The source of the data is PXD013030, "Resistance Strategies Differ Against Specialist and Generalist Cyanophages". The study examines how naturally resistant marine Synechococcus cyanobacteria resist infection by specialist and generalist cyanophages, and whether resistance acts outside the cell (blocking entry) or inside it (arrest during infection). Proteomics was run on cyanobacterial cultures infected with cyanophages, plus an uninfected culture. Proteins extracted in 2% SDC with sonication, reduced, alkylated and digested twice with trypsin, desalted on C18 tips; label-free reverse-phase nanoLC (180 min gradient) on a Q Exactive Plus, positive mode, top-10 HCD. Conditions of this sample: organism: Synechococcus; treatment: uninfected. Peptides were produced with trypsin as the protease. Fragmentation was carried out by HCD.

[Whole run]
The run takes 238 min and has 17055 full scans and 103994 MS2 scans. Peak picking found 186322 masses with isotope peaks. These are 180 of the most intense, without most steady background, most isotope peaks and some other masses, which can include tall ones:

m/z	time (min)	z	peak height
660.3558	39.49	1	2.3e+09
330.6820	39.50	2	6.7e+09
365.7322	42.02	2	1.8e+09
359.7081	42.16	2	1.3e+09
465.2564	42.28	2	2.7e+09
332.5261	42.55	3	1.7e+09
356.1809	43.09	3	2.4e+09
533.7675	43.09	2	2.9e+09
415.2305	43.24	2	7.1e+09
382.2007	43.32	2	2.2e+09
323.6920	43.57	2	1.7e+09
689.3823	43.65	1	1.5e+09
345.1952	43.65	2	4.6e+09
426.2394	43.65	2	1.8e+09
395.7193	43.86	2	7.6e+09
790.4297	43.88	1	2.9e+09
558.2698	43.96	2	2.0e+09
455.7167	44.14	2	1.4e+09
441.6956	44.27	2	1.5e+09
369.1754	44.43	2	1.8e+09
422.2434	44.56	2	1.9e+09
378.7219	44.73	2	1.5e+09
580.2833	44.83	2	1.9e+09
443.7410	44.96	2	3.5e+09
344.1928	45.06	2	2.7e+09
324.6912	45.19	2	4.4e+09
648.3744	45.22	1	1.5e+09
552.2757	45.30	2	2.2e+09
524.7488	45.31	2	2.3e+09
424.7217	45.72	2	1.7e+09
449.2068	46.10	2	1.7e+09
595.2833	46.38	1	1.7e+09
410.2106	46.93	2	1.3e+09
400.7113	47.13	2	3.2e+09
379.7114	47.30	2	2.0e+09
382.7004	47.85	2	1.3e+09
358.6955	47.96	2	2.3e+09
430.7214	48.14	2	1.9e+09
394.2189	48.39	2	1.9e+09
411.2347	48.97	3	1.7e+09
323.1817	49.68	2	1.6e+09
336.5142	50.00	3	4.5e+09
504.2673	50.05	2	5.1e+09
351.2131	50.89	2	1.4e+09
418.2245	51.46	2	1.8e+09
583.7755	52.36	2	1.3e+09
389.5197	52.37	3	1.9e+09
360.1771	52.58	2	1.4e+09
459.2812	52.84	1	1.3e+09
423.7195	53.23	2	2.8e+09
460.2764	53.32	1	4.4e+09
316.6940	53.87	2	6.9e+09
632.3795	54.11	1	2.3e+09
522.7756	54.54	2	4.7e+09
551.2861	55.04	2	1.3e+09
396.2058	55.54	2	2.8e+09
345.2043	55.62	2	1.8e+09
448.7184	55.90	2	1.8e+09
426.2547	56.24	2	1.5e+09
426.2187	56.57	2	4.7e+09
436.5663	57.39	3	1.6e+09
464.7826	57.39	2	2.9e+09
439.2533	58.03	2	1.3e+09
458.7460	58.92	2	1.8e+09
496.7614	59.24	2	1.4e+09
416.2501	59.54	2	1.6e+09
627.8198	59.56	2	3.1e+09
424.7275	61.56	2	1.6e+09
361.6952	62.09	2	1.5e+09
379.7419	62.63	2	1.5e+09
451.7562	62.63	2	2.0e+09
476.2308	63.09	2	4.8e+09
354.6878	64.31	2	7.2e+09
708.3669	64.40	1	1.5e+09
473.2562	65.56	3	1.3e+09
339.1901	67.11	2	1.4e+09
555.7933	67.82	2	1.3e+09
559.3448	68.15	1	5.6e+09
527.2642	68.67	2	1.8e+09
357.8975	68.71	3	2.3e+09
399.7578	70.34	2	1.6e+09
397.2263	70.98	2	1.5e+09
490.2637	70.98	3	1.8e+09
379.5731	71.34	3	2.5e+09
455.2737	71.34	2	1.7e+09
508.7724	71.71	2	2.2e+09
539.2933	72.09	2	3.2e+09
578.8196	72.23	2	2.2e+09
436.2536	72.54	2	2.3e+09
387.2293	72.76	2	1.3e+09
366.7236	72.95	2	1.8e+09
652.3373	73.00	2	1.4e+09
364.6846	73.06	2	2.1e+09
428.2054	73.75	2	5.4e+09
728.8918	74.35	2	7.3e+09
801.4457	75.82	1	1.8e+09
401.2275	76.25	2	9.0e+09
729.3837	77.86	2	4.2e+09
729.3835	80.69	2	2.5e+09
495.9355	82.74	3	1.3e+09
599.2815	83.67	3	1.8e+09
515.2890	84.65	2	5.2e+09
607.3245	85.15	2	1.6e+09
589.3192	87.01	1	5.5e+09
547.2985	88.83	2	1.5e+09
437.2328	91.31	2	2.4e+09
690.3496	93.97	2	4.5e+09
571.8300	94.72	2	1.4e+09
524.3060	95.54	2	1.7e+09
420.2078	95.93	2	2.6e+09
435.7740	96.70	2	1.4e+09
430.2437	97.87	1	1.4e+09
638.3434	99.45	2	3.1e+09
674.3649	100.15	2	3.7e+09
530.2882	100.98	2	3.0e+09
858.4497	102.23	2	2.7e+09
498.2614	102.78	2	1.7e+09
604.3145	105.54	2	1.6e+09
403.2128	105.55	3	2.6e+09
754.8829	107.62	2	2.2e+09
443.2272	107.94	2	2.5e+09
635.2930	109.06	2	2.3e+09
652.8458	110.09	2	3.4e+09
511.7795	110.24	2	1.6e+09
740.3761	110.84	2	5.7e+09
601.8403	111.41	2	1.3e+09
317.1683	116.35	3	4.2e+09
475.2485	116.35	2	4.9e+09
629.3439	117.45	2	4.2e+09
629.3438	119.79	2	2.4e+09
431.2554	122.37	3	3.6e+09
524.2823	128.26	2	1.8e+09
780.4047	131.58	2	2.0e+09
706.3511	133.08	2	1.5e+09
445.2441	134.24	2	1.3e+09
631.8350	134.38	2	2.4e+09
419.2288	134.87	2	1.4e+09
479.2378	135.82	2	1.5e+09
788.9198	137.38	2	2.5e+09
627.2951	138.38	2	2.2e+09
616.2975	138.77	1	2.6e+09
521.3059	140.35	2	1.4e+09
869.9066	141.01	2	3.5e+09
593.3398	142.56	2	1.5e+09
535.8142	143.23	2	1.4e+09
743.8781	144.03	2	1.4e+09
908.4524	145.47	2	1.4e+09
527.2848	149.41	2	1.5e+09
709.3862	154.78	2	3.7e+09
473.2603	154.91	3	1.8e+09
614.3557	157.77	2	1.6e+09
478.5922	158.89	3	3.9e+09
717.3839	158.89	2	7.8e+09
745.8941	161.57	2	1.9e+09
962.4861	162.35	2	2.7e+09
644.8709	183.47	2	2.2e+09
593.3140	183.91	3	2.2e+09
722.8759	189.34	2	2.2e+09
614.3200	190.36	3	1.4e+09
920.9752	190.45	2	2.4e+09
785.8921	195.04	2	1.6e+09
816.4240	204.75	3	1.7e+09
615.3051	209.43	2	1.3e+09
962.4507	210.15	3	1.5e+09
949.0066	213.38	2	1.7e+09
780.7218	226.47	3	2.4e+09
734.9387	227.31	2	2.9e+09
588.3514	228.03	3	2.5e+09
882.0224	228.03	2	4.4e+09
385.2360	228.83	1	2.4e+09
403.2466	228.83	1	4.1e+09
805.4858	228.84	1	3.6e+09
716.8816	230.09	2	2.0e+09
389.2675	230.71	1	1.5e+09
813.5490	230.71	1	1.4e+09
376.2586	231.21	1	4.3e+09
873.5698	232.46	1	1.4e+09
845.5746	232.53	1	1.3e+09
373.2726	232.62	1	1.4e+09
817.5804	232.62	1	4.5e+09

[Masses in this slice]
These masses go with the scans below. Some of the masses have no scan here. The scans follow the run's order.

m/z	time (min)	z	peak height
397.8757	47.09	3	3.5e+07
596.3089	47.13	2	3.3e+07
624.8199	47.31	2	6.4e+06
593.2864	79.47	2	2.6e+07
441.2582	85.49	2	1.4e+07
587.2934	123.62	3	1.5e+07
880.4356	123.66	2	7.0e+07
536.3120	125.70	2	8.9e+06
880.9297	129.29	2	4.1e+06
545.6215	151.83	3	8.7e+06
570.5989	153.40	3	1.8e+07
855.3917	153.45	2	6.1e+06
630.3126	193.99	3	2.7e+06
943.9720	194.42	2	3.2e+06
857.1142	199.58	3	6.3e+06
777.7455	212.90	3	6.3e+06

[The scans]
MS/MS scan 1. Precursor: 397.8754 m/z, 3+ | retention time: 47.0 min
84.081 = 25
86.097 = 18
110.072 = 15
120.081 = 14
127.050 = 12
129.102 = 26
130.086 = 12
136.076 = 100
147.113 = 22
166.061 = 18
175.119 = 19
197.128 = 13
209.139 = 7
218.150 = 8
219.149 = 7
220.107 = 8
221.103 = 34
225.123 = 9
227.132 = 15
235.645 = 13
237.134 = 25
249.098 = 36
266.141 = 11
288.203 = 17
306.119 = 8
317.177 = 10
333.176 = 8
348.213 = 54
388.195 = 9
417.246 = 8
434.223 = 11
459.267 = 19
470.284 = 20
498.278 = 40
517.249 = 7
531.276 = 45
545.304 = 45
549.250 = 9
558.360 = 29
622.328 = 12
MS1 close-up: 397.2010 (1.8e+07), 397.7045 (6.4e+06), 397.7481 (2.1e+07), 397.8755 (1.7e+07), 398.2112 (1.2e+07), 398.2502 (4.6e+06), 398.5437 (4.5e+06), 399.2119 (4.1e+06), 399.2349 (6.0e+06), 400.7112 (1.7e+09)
Assigned peaks: imm. K-NH3 (84.081) | y1-H2O (129.102) | y1-NH3 (130.086) | imm. Y (136.076) | y1 (147.113) | y5++ (266.141) | y3 (333.176) | y4 (434.223) | a5 (470.284) | b5 (498.278) | y5 (531.276)
Ranking:
  GRGQVYPTGEK | confident

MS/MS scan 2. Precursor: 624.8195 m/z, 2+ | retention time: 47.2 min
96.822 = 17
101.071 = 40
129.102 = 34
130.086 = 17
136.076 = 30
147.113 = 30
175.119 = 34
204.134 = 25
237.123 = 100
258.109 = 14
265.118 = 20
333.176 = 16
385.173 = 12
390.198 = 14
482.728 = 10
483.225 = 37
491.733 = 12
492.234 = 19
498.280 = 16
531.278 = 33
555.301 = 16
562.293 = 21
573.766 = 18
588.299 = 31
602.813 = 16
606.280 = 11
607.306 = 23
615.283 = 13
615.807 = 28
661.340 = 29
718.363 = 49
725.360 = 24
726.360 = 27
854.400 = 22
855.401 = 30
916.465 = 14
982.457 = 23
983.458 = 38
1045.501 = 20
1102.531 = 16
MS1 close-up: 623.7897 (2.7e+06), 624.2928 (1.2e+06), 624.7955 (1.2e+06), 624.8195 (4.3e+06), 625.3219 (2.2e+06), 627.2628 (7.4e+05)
Assigned peaks: imm. Q (101.071) | y1-H2O (129.102) | y1-NH3 (130.086) | imm. Y (136.076) | y1 (147.113) | y2 (333.176) | y3 (390.198) | b5 (498.280) | y5 (588.299) | b6 (661.340) | b9 (916.465) | b10 (1102.531)
Ranking:
  GRGQVYPTGE(cam)K | unlikely
  (cam)-GRGQVYPTGEK | unlikely
The peaks do not settle the modification site.

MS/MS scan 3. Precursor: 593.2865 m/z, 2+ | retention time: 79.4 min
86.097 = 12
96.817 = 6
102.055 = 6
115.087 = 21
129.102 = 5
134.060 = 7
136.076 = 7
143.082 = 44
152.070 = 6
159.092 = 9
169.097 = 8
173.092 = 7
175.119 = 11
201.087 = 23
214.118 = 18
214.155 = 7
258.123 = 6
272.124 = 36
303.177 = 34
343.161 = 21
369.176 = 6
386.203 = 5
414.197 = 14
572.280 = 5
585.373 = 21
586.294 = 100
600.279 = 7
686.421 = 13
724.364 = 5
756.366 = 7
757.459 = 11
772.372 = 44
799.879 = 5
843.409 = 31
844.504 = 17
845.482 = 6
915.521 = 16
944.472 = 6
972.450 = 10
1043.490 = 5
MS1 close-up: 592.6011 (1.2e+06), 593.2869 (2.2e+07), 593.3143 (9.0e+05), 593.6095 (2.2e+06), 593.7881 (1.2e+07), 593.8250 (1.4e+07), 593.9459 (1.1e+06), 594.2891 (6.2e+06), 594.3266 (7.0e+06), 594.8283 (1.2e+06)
Assigned peaks: imm. E (102.055) | a2 (115.087) | b2 (143.082) | imm. W (159.092) | internal-PA (169.097) | internal-AE-CO (173.092) | y1 (175.119) | internal-AE (201.087) | b3 (214.118) | internal-AW (258.123) | internal-AAE (272.124) | y2 (303.177) | b4 (343.161) | a5 (386.203) | b5 (414.197) | a6 (572.280) | y5 (586.294) | b6 (600.279) | y6 (772.372) | y7 (843.409) | y8 (972.450) | y9 (1043.490)
Ranking:
  AAAEAWPADQR | confident

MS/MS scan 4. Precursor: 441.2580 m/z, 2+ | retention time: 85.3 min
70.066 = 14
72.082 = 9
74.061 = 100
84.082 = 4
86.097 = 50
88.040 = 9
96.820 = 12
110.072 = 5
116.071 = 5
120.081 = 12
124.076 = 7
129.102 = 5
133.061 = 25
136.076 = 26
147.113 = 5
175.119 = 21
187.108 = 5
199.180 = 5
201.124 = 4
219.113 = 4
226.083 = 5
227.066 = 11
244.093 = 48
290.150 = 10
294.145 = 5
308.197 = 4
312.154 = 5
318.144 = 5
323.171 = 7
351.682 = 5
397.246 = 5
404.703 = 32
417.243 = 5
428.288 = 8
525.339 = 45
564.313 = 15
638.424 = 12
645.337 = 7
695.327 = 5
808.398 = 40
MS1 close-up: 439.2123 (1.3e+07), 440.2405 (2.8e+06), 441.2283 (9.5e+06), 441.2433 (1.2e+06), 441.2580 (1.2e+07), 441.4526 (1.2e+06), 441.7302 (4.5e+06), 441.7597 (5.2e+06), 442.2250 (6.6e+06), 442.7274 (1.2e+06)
Assigned peaks: imm. P (70.066) | imm. K-NH3 (84.082) | imm. L/I (86.097) | a1 (88.040) | y1-H2O (129.102) | y1 (147.113) | y2-NH3 (201.124) | b2-H2O (226.083) | b2-NH3 (227.066) | b2 (244.093) | internal-LPP (308.197) | y4 (428.288) | y5 (525.339) | y6 (638.424)
Ranking:
  DQLPPLAK | confident

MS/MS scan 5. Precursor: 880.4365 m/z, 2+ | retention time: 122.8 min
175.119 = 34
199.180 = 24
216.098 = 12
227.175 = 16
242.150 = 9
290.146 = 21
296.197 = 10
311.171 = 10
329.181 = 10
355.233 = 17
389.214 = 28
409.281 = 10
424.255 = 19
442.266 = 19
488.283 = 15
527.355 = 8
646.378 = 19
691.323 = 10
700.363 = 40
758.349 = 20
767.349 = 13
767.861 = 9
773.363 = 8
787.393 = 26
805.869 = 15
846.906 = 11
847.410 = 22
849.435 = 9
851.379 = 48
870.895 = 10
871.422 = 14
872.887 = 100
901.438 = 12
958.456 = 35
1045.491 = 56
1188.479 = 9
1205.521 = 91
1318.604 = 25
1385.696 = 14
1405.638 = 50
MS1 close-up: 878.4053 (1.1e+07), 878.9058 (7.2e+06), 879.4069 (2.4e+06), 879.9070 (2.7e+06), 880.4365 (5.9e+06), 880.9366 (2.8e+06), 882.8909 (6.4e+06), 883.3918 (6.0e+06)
Assigned peaks: y1 (175.119) | a2 (199.180) | internal-QS (216.098) | b2 (227.175) | internal-LQ (242.150) | y2 (290.146) | internal-LQS-H2O (311.171) | internal-LQS (329.181) | b3 (355.233) | y3 (389.214) | b4-H2O (424.255) | b4 (442.266) | y4 (488.283) | y6 (700.363) | y14-H2O++ (758.349) | y14++ (767.349) | y7 (787.393) | precursor-H2O++ (871.422) | y8 (901.438) | y9 (958.456) | y10 (1045.491) | y11 (1205.521) | y12 (1318.604) | y13 (1405.638)
Ranking:
  LLQSLC(cam)SGNSPDVVDR | confident

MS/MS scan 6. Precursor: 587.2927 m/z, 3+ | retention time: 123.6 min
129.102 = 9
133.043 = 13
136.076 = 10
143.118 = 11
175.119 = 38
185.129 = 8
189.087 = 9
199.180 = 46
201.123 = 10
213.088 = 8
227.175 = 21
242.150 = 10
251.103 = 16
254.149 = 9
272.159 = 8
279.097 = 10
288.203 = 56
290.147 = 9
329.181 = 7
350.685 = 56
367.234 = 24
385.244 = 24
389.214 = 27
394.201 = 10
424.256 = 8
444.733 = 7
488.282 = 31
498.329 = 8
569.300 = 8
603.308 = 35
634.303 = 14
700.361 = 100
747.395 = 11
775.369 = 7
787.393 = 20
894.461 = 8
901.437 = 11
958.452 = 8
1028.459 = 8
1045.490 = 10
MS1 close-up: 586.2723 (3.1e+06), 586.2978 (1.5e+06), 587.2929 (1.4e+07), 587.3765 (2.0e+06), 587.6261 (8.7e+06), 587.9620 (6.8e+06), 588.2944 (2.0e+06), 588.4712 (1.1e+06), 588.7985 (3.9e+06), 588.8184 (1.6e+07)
Same neutral mass as scan 5, at another charge. The peaks in common include scan 5's y2, y3, y4, y6, y7, y8, y9 and y10.
Assigned peaks: imm. C(cam) (133.043) | y1 (175.119) | a2 (199.180) | internal-SL (201.123) | internal-PD (213.088) | b2 (227.175) | internal-LQ (242.150) | y2 (290.147) | internal-LQS (329.181) | y6++ (350.685) | y3 (389.214) | y7++ (394.201) | b4-H2O (424.256) | y4 (488.282) | y5 (603.308) | y6 (700.361) | y7 (787.393) | y8 (901.437) | y9 (958.452) | y10-NH3 (1028.459) | y10 (1045.490)
Ranking:
  LLQSLC(cam)SGNSPDVVDR | confident

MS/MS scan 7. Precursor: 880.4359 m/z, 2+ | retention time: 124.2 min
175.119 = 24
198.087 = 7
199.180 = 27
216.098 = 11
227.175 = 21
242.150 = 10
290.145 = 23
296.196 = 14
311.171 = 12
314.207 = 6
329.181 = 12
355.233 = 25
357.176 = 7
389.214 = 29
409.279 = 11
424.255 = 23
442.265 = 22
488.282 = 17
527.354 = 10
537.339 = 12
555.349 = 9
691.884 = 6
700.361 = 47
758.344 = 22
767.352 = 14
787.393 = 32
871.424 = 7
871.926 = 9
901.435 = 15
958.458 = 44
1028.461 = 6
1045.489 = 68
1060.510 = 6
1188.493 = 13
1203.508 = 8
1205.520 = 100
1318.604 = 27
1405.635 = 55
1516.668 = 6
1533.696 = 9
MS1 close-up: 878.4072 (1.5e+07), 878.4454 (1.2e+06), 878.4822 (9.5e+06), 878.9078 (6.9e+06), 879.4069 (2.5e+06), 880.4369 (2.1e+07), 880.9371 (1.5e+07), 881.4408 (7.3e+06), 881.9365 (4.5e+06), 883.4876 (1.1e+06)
Same neutral mass as scan 6, in a different charge state. Recurring here: scan 6's y2, y3, y4, y6, y7, y8, y9 and y10.
Assigned peaks: y1 (175.119) | internal-QS-H2O (198.087) | a2 (199.180) | internal-QS (216.098) | b2 (227.175) | internal-LQ (242.150) | y2 (290.145) | internal-LQS-H2O (311.171) | internal-LQS (329.181) | b3 (355.233) | y3 (389.214) | b4-H2O (424.255) | b4 (442.265) | y4 (488.282) | a5 (527.354) | b5-H2O (537.339) | b5 (555.349) | y6 (700.361) | y14-H2O++ (758.344) | y14++ (767.352) | y7 (787.393) | precursor-H2O++ (871.424) | precursor-NH3++ (871.926) | y8 (901.435) | y9 (958.458) | y10-NH3 (1028.461) | y10 (1045.489) | b10 (1060.510) | y11-NH3 (1188.493) | y11 (1205.520) | y12 (1318.604) | y13 (1405.635) | y14-NH3 (1516.668) | y14 (1533.696)
Ranking:
  LLQSLC(cam)SGNSPDVVDR | confident

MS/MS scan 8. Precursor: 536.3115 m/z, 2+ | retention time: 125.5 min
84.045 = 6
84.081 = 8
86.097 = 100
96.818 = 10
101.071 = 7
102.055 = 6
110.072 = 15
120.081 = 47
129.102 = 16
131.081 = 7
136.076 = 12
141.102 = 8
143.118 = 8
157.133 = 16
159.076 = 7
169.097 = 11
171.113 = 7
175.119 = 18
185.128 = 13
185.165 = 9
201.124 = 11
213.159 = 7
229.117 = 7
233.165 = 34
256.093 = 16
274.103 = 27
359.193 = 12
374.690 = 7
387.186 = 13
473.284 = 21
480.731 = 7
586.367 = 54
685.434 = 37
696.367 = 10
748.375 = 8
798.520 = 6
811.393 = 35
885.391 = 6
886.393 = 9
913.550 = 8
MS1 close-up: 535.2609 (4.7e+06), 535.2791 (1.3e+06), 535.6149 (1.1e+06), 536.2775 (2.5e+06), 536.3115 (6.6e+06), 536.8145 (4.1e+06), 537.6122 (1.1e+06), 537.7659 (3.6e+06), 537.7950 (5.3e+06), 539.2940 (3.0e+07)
Assigned peaks: imm. L/I (86.097) | a2 (131.081) | b2 (159.076) | y1 (175.119) | internal-LV-CO (185.165) | internal-DL-CO (201.124) | internal-LV (213.159) | internal-DL (229.117) | b3-H2O (256.093) | b3 (274.103) | a4 (359.193) | b4 (387.186) | y4 (473.284) | y5 (586.367) | y6 (685.434) | y7 (798.520) | y8 (913.550)
Ranking:
  ASDLVILNAR | confident

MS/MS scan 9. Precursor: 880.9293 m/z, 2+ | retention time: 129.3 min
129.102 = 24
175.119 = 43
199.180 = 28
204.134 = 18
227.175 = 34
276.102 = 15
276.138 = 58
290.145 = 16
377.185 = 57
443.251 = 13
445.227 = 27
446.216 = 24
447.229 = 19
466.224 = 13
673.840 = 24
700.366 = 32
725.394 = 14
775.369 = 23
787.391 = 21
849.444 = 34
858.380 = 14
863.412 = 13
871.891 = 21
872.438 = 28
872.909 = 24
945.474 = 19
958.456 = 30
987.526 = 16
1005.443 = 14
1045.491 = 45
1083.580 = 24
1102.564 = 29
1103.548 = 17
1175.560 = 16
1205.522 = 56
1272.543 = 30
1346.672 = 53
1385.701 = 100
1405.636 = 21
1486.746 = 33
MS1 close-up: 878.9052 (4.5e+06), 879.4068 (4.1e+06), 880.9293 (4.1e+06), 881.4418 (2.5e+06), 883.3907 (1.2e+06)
Relative to scan 5, the neutral mass is about 0.99 Da heavier. Shared peaks include that scan's y1, y2, y6, y7, y9, y10, y11 and y13. Moved by the same mass: that scan's b4 to 443.251.
Assigned peaks: y1 (175.119) | a2 (199.180) | b2 (227.175) | y2 (290.145) | b4 (443.251) | y6 (700.366) | y7 (787.391) | y9 (958.456) | y10 (1045.491) | y11 (1205.522) | y13 (1405.636)
Ranking:
  LLQ(deam)SLC(cam)SGNSPDVVDR | confident

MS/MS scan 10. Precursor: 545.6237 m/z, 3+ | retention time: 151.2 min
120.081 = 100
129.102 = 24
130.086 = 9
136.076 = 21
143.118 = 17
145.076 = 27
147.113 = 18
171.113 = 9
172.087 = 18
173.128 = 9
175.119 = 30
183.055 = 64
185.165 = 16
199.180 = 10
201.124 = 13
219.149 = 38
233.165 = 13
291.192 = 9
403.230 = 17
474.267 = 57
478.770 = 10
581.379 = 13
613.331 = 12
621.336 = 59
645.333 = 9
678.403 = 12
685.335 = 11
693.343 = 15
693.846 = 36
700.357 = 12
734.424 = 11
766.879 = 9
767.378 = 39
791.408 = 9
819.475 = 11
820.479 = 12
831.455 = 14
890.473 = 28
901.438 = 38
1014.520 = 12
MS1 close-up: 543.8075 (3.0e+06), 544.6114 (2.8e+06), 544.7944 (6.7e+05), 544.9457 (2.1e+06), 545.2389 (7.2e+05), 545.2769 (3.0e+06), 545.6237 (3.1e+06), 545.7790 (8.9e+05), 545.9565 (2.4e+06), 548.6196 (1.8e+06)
Assigned peaks: imm. F (120.081) | y1 (175.119) | y3 (403.230) | y4 (474.267) | b5 (613.331) | y5 (621.336) | b6 (700.357) | y6 (734.424) | b8 (901.438) | b9 (1014.520)
Ranking:
  LRDDLSSNLFAVER | confident

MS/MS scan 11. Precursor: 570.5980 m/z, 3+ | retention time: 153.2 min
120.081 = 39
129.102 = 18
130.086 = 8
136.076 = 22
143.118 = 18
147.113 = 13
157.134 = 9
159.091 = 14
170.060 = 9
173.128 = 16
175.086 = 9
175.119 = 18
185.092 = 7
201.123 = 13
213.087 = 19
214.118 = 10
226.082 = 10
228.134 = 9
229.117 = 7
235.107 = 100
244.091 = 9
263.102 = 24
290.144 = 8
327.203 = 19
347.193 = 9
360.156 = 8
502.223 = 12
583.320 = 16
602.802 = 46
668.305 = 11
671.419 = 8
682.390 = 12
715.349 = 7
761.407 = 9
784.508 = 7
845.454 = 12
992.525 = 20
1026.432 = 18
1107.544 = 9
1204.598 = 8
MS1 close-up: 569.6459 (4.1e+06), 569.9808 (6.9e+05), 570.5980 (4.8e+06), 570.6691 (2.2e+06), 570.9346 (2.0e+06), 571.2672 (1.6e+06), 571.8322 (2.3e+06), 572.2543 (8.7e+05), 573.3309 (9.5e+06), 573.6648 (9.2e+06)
Assigned peaks: imm. F (120.081) | y1-H2O (129.102) | y1-NH3 (130.086) | imm. Y (136.076) | y1 (147.113) | internal-PD-CO (185.092) | internal-PD (213.087) | internal-EN-H2O (226.082) | a2 (235.107) | internal-EN (244.091) | b2 (263.102) | y3 (347.193) | internal-PDF (360.156) | y5 (583.320) | y10++ (602.802) | y6 (682.390) | y12-H2O++ (715.349) | y7 (845.454) | y8 (992.525) | y9 (1107.544) | y10 (1204.598)
Ranking:
  DFENPDFYVHVAEK | confident

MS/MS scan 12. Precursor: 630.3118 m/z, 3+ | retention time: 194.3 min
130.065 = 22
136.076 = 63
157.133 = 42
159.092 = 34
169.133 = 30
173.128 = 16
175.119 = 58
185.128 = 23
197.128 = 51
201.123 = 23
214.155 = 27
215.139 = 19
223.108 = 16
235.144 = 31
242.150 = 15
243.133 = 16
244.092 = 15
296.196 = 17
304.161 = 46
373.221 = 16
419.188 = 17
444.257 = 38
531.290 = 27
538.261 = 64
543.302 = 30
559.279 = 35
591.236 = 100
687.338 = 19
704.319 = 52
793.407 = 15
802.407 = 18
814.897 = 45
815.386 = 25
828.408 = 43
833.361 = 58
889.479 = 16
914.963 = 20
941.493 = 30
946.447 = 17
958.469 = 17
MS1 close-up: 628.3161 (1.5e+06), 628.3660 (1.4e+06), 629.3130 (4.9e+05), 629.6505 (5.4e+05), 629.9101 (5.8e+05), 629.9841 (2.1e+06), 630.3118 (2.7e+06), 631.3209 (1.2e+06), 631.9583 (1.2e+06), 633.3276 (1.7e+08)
Assigned peaks: a2 (173.128) | y1 (175.119) | b2 (201.123) | y2 (304.161) | y3 (419.188) | y5 (591.236) | y6 (704.319) | b8 (828.408) | y7 (833.361) | b9 (941.493) | y8 (946.447)
Ranking:
  ISAQVEAELIELGDDER via the M+2 peak | likely
  ISAQ(deam)VEAELIELGDDER via the M+1 peak | unlikely
The extra dalton could be deamidation or an isotope peak.

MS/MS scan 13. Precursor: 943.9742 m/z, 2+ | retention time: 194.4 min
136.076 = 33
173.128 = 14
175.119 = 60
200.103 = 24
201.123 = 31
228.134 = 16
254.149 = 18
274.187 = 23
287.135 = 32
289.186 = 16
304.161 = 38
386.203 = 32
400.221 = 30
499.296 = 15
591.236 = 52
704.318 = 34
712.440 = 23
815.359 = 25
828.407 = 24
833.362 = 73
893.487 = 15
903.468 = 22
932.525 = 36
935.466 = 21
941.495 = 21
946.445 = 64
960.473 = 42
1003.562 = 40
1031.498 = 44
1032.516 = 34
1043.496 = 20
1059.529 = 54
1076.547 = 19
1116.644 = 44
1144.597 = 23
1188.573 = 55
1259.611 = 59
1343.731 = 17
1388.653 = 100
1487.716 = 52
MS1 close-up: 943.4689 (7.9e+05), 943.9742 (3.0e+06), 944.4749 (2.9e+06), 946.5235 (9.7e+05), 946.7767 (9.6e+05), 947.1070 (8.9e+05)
Assigned peaks: a2 (173.128) | y1 (175.119) | internal-AQ (200.103) | b2 (201.123) | internal-QV (228.134) | b3-H2O (254.149) | y2-NH3 (287.135) | y2 (304.161) | internal-SAQV (386.203) | b4 (400.221) | y5 (591.236) | y6 (704.318) | y7-H2O (815.359) | b8 (828.407) | y7 (833.362) | b9 (941.495) | y8 (946.445) | y9 (1059.529) | y10 (1188.573) | y11 (1259.611) | y12 (1388.653) | y13 (1487.716)
Ranking:
  ISAQVEAELIELGDDER | confident

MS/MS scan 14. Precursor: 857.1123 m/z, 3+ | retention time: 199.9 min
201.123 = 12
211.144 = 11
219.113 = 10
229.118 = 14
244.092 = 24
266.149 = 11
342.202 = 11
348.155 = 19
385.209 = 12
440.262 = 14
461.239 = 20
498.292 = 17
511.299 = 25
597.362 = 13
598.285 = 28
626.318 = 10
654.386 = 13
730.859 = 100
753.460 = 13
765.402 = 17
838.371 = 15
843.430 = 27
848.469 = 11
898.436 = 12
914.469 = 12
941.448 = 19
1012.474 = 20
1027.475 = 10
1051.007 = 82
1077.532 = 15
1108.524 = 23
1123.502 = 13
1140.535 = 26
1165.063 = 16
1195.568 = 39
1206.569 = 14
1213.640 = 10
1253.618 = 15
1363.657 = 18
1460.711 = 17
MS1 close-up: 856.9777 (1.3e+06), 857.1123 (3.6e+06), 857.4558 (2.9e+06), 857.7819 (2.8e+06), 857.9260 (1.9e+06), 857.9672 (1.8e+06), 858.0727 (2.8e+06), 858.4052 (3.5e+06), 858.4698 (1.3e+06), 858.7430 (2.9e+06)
Assigned peaks: internal-DL-CO (201.123) | internal-DL (229.118) | internal-DQ (244.092) | internal-PPA (266.149) | internal-DLL (342.202) | b4 (385.209) | y4 (440.262) | b5 (498.292) | y5 (511.299) | b6 (597.362) | y12++ (598.285) | y6 (626.318) | b7 (654.386) | y15++ (730.859) | y9 (898.436) | y10 (1027.475) | y12 (1195.568) | y14 (1363.657) | y15 (1460.711)
Ranking:
  GVDLLVGVLDQPPAPAESNADAPAPR | confident

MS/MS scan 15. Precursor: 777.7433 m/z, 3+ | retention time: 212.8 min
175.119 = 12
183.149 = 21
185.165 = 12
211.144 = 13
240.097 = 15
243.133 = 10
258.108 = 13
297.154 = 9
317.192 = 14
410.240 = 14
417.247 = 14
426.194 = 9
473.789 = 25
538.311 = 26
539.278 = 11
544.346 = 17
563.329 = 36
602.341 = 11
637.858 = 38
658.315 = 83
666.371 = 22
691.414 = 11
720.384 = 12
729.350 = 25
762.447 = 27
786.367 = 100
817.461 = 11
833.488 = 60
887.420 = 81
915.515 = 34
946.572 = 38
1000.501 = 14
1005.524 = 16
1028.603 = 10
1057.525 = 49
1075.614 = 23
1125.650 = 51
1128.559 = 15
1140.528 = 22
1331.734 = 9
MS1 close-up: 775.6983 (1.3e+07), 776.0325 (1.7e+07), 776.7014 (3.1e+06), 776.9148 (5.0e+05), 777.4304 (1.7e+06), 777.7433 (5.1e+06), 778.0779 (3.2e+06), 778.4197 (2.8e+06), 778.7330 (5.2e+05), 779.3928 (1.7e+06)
Assigned peaks: y1 (175.119) | a2 (183.149) | b2 (211.144) | internal-EQ-H2O (240.097) | internal-LE (243.133) | internal-EQ (258.108) | internal-PAQ (297.154) | y3 (317.192) | b4 (410.240) | y6 (658.315) | b7 (691.414) | y7 (729.350) | b8 (762.447) | y8 (786.367) | b9 (833.488) | y9 (887.420) | b10 (946.572) | y10 (1000.501) | y11 (1057.525) | b11 (1075.614) | y12 (1128.559) | b14 (1331.734)
Ranking:
  LPAQPLAAALEQAGLTGAPEDAAR | probable

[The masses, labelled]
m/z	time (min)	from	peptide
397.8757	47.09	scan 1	GRGQVYPTGEK
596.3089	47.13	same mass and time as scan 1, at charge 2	GRGQVYPTGEK
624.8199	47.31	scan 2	GRGQVYPTGE(cam)K (only a guess)
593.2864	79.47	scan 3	AAAEAWPADQR
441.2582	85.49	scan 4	DQLPPLAK
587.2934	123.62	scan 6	LLQSLC(cam)SGNSPDVVDR
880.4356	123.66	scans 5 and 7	LLQSLC(cam)SGNSPDVVDR
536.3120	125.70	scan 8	ASDLVILNAR
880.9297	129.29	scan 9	LLQ(deam)SLC(cam)SGNSPDVVDR
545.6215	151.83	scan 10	LRDDLSSNLFAVER
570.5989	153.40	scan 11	DFENPDFYVHVAEK
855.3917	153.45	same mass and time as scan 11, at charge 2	DFENPDFYVHVAEK
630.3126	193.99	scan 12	ISAQVEAELIELGDDER via the M+2 peak (uncertain)
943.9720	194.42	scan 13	ISAQVEAELIELGDDER
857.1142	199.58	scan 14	GVDLLVGVLDQPPAPAESNADAPAPR
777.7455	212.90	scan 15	LPAQPLAAALEQAGLTGAPEDAAR